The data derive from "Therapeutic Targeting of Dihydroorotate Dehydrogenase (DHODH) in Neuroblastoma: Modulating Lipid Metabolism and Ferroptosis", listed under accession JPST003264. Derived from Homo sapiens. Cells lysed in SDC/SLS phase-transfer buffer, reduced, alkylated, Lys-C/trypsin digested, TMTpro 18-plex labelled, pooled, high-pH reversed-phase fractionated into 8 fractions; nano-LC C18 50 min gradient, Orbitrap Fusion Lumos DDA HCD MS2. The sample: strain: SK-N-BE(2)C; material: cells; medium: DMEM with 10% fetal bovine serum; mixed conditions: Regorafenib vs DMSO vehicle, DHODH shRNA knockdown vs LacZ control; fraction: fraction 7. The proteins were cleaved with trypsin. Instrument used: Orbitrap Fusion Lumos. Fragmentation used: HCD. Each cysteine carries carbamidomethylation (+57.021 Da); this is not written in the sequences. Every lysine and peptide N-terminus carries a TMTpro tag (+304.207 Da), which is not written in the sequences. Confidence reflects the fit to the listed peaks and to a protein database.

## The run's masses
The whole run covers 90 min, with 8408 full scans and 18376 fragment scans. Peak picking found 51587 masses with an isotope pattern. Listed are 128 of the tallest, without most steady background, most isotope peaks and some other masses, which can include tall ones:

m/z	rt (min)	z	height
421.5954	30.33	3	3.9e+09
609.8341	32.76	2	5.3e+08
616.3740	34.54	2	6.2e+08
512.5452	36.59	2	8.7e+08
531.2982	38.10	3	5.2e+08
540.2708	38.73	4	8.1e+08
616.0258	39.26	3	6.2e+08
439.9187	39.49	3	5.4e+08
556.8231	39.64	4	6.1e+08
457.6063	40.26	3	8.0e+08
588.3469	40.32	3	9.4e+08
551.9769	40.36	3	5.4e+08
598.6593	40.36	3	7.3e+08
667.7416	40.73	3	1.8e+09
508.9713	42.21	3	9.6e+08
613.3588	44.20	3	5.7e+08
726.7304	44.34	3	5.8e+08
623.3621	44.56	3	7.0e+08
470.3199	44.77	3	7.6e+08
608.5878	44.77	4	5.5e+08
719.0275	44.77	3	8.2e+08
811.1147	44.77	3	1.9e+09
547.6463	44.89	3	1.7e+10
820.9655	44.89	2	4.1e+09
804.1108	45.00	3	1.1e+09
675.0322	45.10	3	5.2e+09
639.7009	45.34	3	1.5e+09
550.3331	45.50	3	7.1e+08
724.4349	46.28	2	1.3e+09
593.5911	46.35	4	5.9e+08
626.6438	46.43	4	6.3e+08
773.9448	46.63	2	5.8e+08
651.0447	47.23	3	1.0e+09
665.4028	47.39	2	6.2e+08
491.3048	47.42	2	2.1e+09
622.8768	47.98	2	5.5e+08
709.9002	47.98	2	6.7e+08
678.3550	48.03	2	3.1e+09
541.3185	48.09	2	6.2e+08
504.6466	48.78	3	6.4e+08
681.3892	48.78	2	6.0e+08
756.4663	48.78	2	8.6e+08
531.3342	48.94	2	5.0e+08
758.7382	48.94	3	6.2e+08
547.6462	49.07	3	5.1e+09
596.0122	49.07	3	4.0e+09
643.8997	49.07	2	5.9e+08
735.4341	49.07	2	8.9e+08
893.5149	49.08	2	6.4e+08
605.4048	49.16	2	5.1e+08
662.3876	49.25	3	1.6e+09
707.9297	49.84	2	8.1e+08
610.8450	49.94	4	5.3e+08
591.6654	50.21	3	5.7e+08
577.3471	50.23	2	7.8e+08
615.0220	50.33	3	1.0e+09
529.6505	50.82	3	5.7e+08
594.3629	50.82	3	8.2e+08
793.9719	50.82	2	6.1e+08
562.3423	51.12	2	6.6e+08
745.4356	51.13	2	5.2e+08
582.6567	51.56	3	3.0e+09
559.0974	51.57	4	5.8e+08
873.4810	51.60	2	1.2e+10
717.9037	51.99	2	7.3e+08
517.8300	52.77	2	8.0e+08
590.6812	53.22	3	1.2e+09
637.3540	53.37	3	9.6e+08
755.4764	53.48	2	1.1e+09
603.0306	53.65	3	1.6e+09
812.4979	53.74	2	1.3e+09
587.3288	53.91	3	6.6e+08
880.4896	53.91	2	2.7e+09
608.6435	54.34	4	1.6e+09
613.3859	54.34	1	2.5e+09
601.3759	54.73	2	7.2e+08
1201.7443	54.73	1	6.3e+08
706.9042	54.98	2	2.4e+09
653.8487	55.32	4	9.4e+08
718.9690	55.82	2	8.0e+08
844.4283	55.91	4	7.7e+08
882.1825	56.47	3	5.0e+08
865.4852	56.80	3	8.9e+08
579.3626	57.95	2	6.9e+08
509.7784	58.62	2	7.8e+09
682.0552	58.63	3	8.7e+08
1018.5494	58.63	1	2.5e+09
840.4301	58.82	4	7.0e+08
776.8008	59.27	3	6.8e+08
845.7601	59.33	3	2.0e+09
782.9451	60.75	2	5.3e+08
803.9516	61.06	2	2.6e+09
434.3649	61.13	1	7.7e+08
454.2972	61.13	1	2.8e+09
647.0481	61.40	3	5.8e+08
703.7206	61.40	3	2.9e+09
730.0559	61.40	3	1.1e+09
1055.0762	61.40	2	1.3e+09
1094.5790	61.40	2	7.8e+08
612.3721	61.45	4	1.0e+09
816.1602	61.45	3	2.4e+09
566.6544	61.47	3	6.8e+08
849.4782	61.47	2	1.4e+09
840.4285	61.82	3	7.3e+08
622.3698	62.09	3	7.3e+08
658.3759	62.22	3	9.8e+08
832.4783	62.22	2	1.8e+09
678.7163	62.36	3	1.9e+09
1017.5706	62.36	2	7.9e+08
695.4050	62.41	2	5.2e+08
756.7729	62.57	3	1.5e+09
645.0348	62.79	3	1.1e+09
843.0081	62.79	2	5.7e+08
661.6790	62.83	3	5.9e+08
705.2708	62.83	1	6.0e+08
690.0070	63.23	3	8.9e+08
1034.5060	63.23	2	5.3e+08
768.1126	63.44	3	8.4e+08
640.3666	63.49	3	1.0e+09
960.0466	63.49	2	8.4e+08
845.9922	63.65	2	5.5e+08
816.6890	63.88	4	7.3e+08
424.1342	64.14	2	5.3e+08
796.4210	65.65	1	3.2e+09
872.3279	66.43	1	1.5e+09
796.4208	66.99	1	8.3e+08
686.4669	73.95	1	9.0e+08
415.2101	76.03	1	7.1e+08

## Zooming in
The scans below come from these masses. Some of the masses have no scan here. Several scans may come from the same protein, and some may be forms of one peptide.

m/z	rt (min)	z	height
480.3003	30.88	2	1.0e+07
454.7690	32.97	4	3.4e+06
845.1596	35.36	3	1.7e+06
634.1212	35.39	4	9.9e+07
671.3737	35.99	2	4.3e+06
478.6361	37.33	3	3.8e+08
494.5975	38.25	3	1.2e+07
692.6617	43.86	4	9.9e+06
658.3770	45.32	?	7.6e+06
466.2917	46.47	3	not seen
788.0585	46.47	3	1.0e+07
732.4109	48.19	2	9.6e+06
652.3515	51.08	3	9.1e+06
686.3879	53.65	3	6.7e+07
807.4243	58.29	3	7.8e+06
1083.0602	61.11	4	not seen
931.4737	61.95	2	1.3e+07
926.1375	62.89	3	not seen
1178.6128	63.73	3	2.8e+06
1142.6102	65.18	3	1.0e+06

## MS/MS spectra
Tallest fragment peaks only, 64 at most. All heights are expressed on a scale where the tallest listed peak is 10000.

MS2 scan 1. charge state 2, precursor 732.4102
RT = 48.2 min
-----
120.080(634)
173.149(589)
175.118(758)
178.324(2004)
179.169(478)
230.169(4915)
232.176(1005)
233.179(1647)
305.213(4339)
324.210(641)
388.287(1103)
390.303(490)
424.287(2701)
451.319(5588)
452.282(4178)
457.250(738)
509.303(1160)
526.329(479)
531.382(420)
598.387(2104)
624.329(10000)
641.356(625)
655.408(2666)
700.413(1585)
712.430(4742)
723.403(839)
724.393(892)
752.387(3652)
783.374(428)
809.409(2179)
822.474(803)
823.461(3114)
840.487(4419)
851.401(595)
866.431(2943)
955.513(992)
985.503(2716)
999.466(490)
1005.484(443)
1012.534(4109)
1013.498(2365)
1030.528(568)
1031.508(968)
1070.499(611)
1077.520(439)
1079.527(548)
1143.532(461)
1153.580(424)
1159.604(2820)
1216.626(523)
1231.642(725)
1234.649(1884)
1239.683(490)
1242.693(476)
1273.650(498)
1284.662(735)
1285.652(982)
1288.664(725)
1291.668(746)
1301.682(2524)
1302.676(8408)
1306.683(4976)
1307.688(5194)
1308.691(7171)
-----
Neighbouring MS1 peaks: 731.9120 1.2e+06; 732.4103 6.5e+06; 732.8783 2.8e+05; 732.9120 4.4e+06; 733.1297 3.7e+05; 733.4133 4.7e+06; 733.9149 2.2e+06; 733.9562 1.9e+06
Explained peaks: {"y1": 451.319, "y2": 598.387, "y3": 655.408, "y4": 712.430, "y5": 840.487, "y6": 955.513, "y7": 1012.534, "b1": 452.282, "b2": 509.303, "b3": 624.329, "b4": 752.387, "b5": 809.409, "b6": 866.431, "b7": 1013.498, "y5-NH3": 823.461, "a1": 424.287, "a4": 724.393, "a7": 985.503, "prec-H2O++": 723.403, "Imm-F": 120.080, "whole tag": 305.213}
Match: FGDQGGFK (prob. 0.99)

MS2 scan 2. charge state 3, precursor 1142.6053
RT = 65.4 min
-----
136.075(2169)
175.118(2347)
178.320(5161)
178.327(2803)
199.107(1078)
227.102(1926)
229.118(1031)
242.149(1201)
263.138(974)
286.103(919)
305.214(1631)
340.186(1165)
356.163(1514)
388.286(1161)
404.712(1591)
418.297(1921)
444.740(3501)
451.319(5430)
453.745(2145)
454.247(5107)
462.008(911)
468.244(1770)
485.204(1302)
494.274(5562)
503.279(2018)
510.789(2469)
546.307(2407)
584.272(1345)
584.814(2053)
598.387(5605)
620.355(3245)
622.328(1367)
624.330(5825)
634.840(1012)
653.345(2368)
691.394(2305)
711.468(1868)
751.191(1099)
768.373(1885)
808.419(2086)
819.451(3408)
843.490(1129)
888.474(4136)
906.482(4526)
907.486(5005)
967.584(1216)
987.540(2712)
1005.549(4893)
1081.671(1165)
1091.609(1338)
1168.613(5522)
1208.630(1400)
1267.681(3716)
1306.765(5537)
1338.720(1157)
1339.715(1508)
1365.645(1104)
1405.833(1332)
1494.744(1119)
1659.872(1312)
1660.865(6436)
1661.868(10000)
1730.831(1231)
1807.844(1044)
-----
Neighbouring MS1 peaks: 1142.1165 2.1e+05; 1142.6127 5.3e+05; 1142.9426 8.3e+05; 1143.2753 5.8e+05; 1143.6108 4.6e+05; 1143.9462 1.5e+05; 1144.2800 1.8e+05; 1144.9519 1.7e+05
Explained peaks: {"y1": 451.319, "y2": 598.387, "y3": 711.468, "y5": 967.584, "y8": 1306.765, "y9": 1405.833, "b3": 620.355, "b4": 691.394, "b5": 819.451, "b6": 906.482, "b7": 1005.549, "b8": 1168.613, "b9": 1267.681, "b10": 1338.720, "b6-H2O": 888.474, "b7-H2O": 987.540, "int PEL": 340.186, "int PELQ": 468.244, "Imm-Y": 136.075, "whole tag": 305.214, "b6 M+1": 907.486, "b10 M+1": 1339.715}
Match: SLDAQSVYVATDSESYVPELQQLFK (prob. 0.98)

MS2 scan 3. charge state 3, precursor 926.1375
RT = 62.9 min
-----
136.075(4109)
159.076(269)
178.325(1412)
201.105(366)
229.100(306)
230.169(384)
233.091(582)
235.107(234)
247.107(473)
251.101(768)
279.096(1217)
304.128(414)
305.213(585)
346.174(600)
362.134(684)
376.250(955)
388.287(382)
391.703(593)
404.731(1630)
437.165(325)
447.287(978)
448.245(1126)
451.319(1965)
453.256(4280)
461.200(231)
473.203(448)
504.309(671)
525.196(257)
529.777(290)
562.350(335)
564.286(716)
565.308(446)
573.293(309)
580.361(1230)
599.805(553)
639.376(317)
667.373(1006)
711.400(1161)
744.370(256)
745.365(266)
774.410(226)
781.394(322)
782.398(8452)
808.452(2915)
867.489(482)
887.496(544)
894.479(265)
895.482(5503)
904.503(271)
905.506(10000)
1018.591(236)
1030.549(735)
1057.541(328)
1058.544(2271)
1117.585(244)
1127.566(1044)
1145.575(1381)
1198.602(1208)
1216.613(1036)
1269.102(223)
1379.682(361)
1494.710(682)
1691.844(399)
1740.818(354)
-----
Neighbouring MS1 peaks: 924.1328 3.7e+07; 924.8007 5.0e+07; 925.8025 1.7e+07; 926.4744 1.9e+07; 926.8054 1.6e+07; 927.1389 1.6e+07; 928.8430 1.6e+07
Explained peaks: {"y1": 451.319, "y2": 580.361, "y3": 711.400, "y4": 808.452, "y4++": 404.731, "y5": 905.506, "y5++": 453.256, "y6": 1018.591, "b1": 376.250, "b2": 447.287, "b3": 504.309, "b4": 667.373, "b5": 782.398, "b6": 895.482, "b7": 1058.544, "b8": 1145.575, "b9": 1216.613, "b10": 1379.682, "b11": 1494.710, "y2-H2O": 562.350, "y5-H2O": 887.496, "b8-H2O": 1127.566, "b9-H2O": 1198.602, "b13-H2O": 1740.818, "a4": 639.376, "a6": 867.489, "a7": 1030.549, "a8": 1117.585, "int SA": 159.076, "int PM-CO": 201.105, "int PM": 229.100, "int YS-H2O": 233.091, "int AY": 235.107, "int YS": 251.101, "int YD": 279.096, "int SAYD": 437.165, "Imm-Y": 136.075, "whole tag": 305.213}
Match: AAGYDLYSAYDYTIPPMEK (prob. 0.99)

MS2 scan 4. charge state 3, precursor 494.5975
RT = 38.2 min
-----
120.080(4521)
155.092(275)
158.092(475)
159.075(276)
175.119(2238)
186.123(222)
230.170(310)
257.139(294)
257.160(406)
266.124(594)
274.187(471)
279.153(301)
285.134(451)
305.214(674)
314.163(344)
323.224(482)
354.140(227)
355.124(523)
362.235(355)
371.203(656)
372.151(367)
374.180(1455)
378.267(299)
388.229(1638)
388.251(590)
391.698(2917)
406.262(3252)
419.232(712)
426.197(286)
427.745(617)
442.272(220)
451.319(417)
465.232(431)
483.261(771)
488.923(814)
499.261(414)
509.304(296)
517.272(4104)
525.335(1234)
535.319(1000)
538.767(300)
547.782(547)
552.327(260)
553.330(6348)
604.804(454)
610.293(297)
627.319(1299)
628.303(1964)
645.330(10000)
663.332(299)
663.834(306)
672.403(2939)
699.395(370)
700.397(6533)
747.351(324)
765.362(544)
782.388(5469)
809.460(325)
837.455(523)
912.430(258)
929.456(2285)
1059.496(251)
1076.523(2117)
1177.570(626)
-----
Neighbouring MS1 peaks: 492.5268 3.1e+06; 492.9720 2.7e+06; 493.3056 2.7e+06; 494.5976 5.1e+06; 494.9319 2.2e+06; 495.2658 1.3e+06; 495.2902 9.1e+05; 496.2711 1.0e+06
Explained peaks: {"y1": 175.119, "y2": 274.187, "y3": 388.229, "y4": 517.272, "y5": 645.330, "y6": 782.388, "y6++": 391.698, "y7": 929.456, "y7++": 465.232, "y8": 1076.523, "y8++": 538.767, "b1": 406.262, "b2": 553.330, "b3": 700.397, "b4": 837.455, "b4++": 419.232, "b5++": 483.261, "b6++": 547.782, "b7++": 604.804, "y1-NH3": 158.092, "y2-NH3": 257.160, "y3-NH3": 371.203, "y4-H2O": 499.261, "y5-H2O": 627.319, "y5-NH3": 628.303, "y5-H2O++": 314.163, "y6-NH3": 765.362, "y7-NH3": 912.430, "y8-NH3": 1059.496, "b2-H2O": 535.319, "a1": 378.267, "a2": 525.335, "a3": 672.403, "a4": 809.460, "prec-NH3+++": 488.923, "int FH-CO": 257.139, "int HQ": 266.124, "int FH": 285.134, "int QEN-H2O": 354.140, "int QEN": 372.151, "Imm-F": 120.080, "whole tag": 305.214}
Match: TFFHQENVR (prob. 0.99)

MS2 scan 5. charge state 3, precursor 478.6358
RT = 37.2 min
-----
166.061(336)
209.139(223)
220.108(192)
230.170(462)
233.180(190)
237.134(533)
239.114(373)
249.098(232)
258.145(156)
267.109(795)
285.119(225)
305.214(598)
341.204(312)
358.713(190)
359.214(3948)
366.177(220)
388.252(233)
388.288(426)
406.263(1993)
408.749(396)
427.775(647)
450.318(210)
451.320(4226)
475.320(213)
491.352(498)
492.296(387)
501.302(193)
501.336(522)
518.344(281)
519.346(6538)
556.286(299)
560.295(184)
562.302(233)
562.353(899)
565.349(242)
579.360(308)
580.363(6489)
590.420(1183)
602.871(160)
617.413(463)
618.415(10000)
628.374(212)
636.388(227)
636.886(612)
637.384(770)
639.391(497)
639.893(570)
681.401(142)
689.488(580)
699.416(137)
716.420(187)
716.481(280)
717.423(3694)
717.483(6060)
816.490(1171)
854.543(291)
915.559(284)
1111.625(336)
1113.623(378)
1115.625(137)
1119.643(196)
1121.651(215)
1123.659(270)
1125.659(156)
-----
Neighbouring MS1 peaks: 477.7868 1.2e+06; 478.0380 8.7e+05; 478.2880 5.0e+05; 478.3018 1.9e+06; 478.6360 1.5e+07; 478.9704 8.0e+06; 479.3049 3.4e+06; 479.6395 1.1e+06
Explained peaks: {"y1": 451.320, "y2": 580.363, "y3": 717.423, "y3++": 359.214, "y4": 816.490, "y4++": 408.749, "y5": 915.559, "b1": 406.263, "b2": 519.346, "b3": 618.415, "b4": 717.483, "b5": 854.543, "b5++": 427.775, "b6++": 492.296, "y2-H2O": 562.353, "y3-H2O": 699.416, "b2-H2O": 501.336, "a2": 491.352, "a3": 590.420, "a4": 689.488, "int VH-CO": 209.139, "int VH": 237.134, "int HE-CO": 239.114, "int HE-H2O": 249.098, "int HE": 267.109, "int VHE": 366.177, "whole tag": 305.214}
Match: TLVVHEK (prob. 0.99)

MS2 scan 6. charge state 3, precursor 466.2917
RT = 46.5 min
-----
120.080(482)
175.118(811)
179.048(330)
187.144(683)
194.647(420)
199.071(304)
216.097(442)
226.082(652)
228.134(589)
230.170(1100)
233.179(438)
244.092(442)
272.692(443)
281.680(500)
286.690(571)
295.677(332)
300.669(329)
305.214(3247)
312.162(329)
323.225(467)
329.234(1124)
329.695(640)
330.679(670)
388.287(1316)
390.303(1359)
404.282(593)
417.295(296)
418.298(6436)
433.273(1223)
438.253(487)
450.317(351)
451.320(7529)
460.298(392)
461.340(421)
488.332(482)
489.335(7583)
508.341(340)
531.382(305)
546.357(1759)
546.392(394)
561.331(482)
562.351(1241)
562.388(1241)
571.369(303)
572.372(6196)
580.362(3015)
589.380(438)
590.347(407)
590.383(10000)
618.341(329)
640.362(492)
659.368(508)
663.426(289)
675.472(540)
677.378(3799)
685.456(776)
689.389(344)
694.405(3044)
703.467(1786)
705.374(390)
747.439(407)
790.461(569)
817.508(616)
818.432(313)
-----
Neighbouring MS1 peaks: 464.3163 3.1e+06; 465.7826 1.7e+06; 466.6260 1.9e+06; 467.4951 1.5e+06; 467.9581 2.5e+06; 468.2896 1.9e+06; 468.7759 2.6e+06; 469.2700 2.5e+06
Explained peaks: {"y1": 451.320, "y2": 580.362, "y3": 694.405, "b1": 418.298, "b2": 489.335, "b3": 590.383, "b4": 703.467, "b5": 817.508, "y2-H2O": 562.351, "y2-H2O++": 281.680, "y3-NH3": 677.378, "y4-NH3": 790.461, "b3-H2O": 572.372, "b4-H2O": 685.456, "a1": 390.303, "a2": 461.340, "a3": 562.388, "a4": 675.472, "int NE-CO": 216.097, "int NE-H2O": 226.082, "int LN": 228.134, "int NE": 244.092, "whole tag": 305.214}
Match: LATLNEK (prob. 0.99)

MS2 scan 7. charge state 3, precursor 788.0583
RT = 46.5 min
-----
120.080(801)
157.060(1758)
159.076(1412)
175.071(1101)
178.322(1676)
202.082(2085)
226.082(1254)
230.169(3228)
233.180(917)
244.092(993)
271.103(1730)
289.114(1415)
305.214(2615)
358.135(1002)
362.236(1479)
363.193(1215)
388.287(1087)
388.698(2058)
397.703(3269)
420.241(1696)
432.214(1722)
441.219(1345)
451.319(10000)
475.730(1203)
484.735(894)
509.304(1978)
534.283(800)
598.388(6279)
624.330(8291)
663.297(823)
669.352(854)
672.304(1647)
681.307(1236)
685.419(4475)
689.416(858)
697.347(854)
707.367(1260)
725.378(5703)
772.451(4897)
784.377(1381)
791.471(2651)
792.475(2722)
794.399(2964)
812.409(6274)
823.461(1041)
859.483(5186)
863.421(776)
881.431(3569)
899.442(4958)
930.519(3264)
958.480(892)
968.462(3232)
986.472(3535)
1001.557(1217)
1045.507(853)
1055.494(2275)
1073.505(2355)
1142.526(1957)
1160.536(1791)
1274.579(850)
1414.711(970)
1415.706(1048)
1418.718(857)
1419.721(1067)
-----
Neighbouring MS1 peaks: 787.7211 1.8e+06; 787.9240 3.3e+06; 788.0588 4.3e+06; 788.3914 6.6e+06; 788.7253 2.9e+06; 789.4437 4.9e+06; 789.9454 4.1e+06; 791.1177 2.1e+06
Explained peaks: {"y1": 451.319, "y2": 598.388, "y3": 685.419, "y4": 772.451, "y5": 859.483, "y6": 930.519, "y7": 1001.557, "b1": 362.236, "b2": 509.304, "b3": 624.330, "b4": 725.378, "b5": 812.409, "b6": 899.442, "b7": 986.472, "b8": 1073.505, "b9": 1160.536, "b10": 1274.579, "b4-H2O": 707.367, "b5-H2O": 794.399, "b6-H2O": 881.431, "b7-H2O": 968.462, "b8-H2O": 1055.494, "b9-H2O": 1142.526, "a7": 958.480, "a8": 1045.507, "int SS-H2O": 157.060, "int SA": 159.076, "int SS": 175.071, "int SN": 202.082, "int SSN-H2O": 271.103, "int SSN": 289.114, "Imm-F": 120.080, "whole tag": 305.214}
Match: GFDTSSSSSNSAASSSFK (prob. 0.99)

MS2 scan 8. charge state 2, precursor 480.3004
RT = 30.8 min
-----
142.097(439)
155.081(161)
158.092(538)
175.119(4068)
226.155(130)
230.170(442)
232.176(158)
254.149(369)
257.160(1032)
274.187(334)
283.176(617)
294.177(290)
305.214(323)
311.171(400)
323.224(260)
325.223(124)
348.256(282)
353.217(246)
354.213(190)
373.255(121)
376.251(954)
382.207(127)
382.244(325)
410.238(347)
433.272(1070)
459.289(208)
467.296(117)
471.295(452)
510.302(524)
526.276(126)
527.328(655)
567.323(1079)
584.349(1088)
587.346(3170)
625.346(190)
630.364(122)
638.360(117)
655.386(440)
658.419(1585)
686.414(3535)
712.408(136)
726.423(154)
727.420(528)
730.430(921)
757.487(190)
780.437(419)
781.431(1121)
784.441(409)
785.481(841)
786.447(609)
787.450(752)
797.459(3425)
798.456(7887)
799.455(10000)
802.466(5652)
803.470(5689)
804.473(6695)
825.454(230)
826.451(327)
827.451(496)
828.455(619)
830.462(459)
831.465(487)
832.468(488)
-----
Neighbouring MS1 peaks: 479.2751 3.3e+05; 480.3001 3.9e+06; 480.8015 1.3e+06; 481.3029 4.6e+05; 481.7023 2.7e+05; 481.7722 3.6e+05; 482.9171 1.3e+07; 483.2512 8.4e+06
Explained peaks: {"y1": 175.119, "y2": 274.187, "y3": 373.255, "y5": 527.328, "y6": 584.349, "b1": 376.251, "b2": 433.272, "b4": 587.346, "b5": 686.414, "b6": 785.481, "y1-NH3": 158.092, "y2-NH3": 257.160, "y5-NH3": 510.302, "y6-NH3": 567.323, "a1": 348.256, "a5": 658.419, "a6": 757.487, "prec-H2O++": 471.295, "int PGV": 254.149, "int GPGV": 311.171, "int PGVV": 353.217, "whole tag": 305.214}
Match: AGPGVVR (prob. 0.98)

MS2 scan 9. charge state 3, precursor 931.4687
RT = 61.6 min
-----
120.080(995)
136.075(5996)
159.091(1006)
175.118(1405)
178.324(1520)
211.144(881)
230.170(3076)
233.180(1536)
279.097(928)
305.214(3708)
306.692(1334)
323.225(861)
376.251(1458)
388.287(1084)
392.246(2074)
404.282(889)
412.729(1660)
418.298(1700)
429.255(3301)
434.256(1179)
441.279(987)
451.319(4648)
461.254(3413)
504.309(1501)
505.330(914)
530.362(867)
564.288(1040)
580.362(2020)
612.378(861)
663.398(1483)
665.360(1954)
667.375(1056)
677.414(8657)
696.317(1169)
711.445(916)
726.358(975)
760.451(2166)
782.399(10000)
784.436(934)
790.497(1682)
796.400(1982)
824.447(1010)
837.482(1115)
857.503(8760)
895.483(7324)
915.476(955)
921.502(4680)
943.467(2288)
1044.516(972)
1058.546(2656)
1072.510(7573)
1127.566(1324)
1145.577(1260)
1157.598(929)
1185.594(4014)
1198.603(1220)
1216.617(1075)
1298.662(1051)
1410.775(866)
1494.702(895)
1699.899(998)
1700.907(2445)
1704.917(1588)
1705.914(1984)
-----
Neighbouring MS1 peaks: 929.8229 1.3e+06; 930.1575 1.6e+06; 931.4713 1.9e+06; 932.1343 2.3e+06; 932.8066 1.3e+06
Against scan 3, this peptide measures about 15.99 Da heavier. Shared peaks include scan 3's b5, b6, b7, b8, b9, b11, y1 and y2. Shifted by that mass, divided by the ion's charge: scan 3's y4 to 824.447, y4++ to 412.729, y5 to 921.502, y5++ to 461.254.
Explained peaks: {"y1": 451.319, "y2": 580.362, "y4": 824.447, "y4++": 412.729, "y5": 921.502, "y5++": 461.254, "b1": 376.251, "b3": 504.309, "b4": 667.375, "b5": 782.399, "b6": 895.483, "b7": 1058.546, "b8": 1145.577, "b9": 1216.617, "b11": 1494.702, "y3-CH4SO": 663.398, "y4-CH4SO": 760.451, "y5-CH4SO": 857.503, "y5-CH4SO++": 429.255, "b8-H2O": 1127.566, "b9-H2O": 1198.603, "Imm-Y": 136.075, "whole tag": 305.214}
Match: AAGYDLYSAYDYTIPPM[Oxidation]EK (prob. 0.99)

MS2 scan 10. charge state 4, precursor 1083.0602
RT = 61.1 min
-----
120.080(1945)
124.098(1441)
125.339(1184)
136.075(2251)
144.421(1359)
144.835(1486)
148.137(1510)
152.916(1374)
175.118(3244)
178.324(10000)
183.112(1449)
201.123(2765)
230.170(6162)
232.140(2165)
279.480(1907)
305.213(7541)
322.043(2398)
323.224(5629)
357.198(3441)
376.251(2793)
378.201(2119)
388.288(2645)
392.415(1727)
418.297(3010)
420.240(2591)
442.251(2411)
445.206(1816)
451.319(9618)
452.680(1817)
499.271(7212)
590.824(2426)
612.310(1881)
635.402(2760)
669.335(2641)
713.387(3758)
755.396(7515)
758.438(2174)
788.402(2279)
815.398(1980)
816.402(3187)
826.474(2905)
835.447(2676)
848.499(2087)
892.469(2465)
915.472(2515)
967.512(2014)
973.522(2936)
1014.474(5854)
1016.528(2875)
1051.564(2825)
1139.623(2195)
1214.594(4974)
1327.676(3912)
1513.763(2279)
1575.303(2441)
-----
Explained peaks: {"y1": 175.118, "y2": 232.140, "y6": 755.396, "y6++": 378.201, "y9": 1014.474, "y11": 1214.594, "y12": 1327.676, "y14": 1513.763, "b4": 713.387, "b4++": 357.198, "b5": 826.474, "b6++": 442.251, "b7++": 499.271, "whole tag": 305.213}
Match: HVGDLGNVTADKDGVADVSIEDSVISLSGDHCIIGR (prob. 0.90)

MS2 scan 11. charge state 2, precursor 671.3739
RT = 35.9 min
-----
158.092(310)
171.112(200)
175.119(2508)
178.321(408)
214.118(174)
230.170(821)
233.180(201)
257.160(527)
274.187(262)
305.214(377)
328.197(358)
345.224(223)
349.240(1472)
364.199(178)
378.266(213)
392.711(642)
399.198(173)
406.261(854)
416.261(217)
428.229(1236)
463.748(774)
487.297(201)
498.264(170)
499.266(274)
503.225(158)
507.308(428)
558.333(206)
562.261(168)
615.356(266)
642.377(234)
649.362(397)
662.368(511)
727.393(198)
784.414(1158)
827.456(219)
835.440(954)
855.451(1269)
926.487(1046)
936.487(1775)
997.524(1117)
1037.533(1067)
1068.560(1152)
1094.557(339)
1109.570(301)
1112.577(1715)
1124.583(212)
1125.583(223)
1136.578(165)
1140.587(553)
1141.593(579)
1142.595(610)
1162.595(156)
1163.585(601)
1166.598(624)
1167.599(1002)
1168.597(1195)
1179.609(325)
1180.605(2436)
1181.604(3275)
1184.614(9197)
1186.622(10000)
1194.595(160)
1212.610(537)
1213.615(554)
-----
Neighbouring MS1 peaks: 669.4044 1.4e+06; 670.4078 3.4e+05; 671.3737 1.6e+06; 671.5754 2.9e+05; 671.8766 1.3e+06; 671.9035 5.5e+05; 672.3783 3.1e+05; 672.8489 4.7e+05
Explained peaks: {"y1": 175.119, "y2": 274.187, "y3": 345.224, "y4": 416.261, "y5": 487.297, "y6": 558.333, "y7": 615.356, "y9": 835.440, "y10": 936.487, "b1": 406.261, "b2": 507.308, "b4": 727.393, "b5": 784.414, "b6": 855.451, "b7": 926.487, "b8": 997.524, "b9": 1068.560, "y1-NH3": 158.092, "y2-NH3": 257.160, "y3-NH3": 328.197, "a1": 378.266, "a3": 642.377, "a6": 827.456, "prec-H2O++": 662.368, "int AAA": 214.118, "whole tag": 305.214}
Match: TTYGGAAAAVR (prob. 0.99)

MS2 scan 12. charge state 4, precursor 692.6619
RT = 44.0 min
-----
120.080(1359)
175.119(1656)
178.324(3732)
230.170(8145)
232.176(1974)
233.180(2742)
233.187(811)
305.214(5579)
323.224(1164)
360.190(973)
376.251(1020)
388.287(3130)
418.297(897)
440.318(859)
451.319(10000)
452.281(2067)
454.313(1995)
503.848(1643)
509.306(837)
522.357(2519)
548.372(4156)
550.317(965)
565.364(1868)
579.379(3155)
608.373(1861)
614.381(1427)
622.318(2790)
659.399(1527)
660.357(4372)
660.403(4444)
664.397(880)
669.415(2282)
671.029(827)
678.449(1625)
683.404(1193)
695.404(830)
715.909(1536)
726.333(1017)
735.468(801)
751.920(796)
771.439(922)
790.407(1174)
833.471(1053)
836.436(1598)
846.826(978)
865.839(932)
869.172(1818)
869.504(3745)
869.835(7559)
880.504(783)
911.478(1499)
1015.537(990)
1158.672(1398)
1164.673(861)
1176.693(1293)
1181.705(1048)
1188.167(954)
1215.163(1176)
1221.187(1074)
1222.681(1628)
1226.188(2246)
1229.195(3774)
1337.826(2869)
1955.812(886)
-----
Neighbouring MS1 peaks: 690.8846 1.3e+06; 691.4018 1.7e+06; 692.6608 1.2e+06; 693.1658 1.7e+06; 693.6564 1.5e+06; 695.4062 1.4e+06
Explained peaks: {"y1": 451.319, "y6": 1337.826, "y6++": 669.415, "y13++": 1158.672, "b1": 452.281, "b2": 509.306, "b3": 608.373, "b4": 695.404, "b6": 911.478, "b8++": 715.909, "int KPE": 659.399, "Imm-F": 120.080, "whole tag": 305.214}
Match: FGVSSESKPEEVKK (prob. 0.99)

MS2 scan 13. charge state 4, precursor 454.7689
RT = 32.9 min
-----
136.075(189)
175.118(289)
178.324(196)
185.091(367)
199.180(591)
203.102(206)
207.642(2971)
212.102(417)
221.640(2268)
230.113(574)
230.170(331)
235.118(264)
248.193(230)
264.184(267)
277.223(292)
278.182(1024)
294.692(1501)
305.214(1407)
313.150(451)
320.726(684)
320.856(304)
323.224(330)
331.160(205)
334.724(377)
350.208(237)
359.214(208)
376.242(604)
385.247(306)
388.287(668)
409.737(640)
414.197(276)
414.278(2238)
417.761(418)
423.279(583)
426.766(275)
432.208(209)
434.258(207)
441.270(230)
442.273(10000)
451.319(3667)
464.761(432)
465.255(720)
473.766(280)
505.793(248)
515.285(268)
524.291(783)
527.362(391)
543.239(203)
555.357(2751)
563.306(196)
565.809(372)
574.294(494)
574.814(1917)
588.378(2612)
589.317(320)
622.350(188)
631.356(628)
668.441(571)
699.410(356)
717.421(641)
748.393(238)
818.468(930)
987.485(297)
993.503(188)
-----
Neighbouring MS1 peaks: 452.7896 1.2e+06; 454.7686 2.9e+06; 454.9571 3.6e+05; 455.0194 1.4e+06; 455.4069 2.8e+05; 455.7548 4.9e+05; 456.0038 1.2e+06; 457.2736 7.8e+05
Explained peaks: {"y1": 451.319, "y2": 588.378, "y2++": 294.692, "y3": 717.421, "y3++": 359.214, "y4": 818.468, "y4++": 409.737, "y5++": 473.766, "y6++": 524.291, "y7++": 574.814, "y8++": 631.356, "b1": 442.273, "b1++": 221.640, "b2": 555.357, "b2++": 278.182, "b3": 668.441, "b3++": 334.724, "b4++": 385.247, "y3-H2O": 699.410, "y3-H2O++": 350.208, "y5-H2O++": 464.761, "y5-NH3++": 465.255, "y6-H2O++": 515.285, "y7-H2O++": 565.809, "y8-H2O++": 622.350, "b4-H2O++": 376.242, "b5-H2O++": 426.766, "a1": 414.278, "a2": 527.362, "int TT-H2O": 185.091, "int TT": 203.102, "int TQ-H2O": 212.102, "int TQ": 230.113, "int TTQ-H2O": 313.150, "int TTQ": 331.160, "int TTQT": 432.208, "whole tag": 305.214}
Match: HLITTQTEHK (prob. 0.99)

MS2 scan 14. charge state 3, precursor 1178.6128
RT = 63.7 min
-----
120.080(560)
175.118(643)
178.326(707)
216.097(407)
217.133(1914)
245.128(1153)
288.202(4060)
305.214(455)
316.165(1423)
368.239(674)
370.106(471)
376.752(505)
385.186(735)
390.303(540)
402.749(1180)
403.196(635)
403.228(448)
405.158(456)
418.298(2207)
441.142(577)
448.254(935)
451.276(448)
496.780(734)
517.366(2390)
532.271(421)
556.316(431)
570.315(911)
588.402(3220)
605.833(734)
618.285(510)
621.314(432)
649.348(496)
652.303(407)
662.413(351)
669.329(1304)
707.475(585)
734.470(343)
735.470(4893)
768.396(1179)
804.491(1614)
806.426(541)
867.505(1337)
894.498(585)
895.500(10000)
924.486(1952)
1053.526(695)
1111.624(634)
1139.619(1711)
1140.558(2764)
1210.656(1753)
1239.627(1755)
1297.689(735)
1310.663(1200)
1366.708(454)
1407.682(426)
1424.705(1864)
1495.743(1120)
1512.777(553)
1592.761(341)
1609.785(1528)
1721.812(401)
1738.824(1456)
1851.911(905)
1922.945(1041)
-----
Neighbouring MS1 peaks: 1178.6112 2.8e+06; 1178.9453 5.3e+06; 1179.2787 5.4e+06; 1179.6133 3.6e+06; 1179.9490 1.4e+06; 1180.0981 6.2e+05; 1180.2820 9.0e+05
Explained peaks: {"y1": 175.118, "y2": 288.202, "y3": 403.228, "y4": 532.271, "y5": 669.329, "y6": 768.396, "y8": 924.486, "y9": 1053.526, "y10": 1140.558, "y11": 1239.627, "y12": 1310.663, "y13": 1424.705, "y14": 1495.743, "y15": 1609.785, "y16": 1738.824, "y17": 1851.911, "y18": 1922.945, "b1": 418.298, "b2": 517.366, "b3": 588.402, "b4": 735.470, "b5": 895.500, "b7": 1139.619, "b8": 1210.656, "b9": 1297.689, "b11": 1512.777, "y5-NH3": 652.303, "y13-NH3": 1407.682, "y15-NH3": 1592.761, "y16-NH3": 1721.812, "b10-H2O": 1366.708, "a1": 390.303, "a4": 707.475, "a5": 867.505, "a7": 1111.624, "int SQ": 216.097, "int PF-CO": 217.133, "int PF": 245.128, "int PFA": 316.165, "int PFAS": 403.196, "int FCP": 405.158, "int PFASSQ": 618.285, "Imm-F": 120.080, "whole tag": 305.214}
Match: LVAFCPFASSQVALENANAVSEGVVHEDLR (prob. 0.90)

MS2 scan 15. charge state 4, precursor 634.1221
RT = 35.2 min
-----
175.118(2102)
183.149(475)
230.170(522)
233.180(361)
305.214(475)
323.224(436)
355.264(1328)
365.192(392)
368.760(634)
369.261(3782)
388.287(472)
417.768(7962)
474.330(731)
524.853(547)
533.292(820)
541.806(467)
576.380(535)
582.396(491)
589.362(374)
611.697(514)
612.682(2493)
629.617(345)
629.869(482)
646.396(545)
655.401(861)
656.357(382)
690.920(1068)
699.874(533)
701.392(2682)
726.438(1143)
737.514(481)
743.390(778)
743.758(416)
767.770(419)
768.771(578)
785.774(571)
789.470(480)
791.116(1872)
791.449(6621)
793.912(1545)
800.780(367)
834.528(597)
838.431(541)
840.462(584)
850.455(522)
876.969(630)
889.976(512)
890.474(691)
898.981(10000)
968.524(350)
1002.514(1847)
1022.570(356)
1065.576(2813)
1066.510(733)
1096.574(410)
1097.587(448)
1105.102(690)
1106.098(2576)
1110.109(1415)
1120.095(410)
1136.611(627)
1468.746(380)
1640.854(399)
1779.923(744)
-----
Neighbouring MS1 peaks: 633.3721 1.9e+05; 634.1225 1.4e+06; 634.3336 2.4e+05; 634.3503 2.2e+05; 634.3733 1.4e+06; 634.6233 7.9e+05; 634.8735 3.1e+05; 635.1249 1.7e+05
Explained peaks: {"y1": 175.118, "y6": 701.392, "y9++": 541.806, "y12++": 656.357, "y13++": 699.874, "y14++": 743.390, "y15++": 793.912, "y16++": 850.455, "y17++": 898.981, "b1": 737.514, "b1++": 369.261, "b3++": 474.330, "b4++": 524.853, "b7++": 655.401, "b8++": 690.920, "b9++": 726.438, "b12+++": 611.697, "y7-NH3": 840.462, "y8-NH3": 968.524, "y9-NH3": 1065.576, "y9-NH3++": 533.292, "y10-NH3": 1136.611, "y14-NH3": 1468.746, "y17-NH3": 1779.923, "y17-H2O++": 889.976, "y17-NH3++": 890.474, "b7-H2O++": 646.396, "prec-H2O++++": 629.617, "prec-NH3++++": 629.869, "whole tag": 305.214}
Match: KPLTSSSAAPQRPISTQR (prob. 0.99)

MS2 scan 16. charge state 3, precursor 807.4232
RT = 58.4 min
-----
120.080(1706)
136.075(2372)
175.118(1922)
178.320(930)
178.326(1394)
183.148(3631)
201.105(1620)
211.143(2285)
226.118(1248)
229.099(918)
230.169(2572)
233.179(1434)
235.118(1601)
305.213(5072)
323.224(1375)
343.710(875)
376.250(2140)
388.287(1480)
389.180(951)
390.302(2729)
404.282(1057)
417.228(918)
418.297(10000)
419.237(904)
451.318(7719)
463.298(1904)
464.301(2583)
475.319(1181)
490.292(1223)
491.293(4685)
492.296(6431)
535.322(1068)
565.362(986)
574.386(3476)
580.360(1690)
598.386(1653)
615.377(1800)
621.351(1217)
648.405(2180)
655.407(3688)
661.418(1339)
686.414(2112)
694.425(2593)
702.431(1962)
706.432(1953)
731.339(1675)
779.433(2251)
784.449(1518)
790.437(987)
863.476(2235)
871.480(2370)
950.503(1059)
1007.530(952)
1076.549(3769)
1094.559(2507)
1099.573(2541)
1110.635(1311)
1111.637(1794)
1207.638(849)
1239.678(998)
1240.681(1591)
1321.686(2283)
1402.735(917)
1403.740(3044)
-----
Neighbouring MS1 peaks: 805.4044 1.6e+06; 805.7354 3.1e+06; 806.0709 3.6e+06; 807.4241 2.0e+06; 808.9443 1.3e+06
Explained peaks: {"y1": 451.318, "y2": 598.386, "y3": 655.407, "y4": 784.449, "y5": 871.480, "y7": 1099.573, "b1": 418.297, "b2": 475.319, "b3": 574.386, "b4": 661.418, "b6": 863.476, "b7": 950.503, "b8": 1007.530, "b9": 1094.559, "b10": 1207.638, "b11": 1321.686, "b9-H2O": 1076.549, "a1": 390.302, "Imm-F": 120.080, "whole tag": 305.213}
Match: IGVSSDSGSINPMSEGFK (prob. 0.99)

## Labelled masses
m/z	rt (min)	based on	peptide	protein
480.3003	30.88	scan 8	AGPGVVR	MAPRE1
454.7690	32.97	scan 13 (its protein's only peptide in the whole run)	HLITTQTEHK	NFS1 (rests on one peptide)
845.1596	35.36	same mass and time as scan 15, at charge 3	KPLTSSSAAPQRPISTQR	MAPRE1
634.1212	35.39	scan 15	KPLTSSSAAPQRPISTQR	MAPRE1
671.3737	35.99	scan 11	TTYGGAAAAVR	NUP153
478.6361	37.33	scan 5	TLVVHEK	SOD1
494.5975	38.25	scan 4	TFFHQENVR	LSG1
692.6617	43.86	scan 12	FGVSSESKPEEVKK	NUP153
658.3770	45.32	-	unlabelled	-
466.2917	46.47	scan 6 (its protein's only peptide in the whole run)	LATLNEK	BRK1 (rests on one peptide)
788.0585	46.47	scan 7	GFDTSSSSSNSAASSSFK	NUP153
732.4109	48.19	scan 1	FGDQGGFK	NUP153
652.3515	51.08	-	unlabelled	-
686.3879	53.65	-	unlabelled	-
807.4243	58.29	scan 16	IGVSSDSGSINPMSEGFK	NUP153
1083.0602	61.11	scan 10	HVGDLGNVTADKDGVADVSIEDSVISLSGDHCIIGR	SOD1
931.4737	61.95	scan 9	AAGYDLYSAYDYTIPPM[Oxidation]EK	DUT
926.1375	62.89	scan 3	AAGYDLYSAYDYTIPPMEK	DUT
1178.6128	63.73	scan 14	LVAFCPFASSQVALENANAVSEGVVHEDLR	NOP56
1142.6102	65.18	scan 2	SLDAQSVYVATDSESYVPELQQLFK	POFUT1

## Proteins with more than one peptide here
- Scans 1, 7, 11, 12 and 16: 5 peptides of Nuclear pore complex protein Nup153 (NUP153, P49790). These scans cover residues 264-274, 887-904, 926-951 and 961-974 of its 1475 residues.
- Scans 5 and 10: 2 peptides of Superoxide dismutase [Cu-Zn] (SOD1, P00441). These scans cover residues 81-123 of its 154 residues.
- Scans 8 and 15: 2 peptides of Microtubule-associated protein RP/EB family member 1 (MAPRE1, Q15691). These scans cover residues 151-168 and 175-181 of its 268 residues.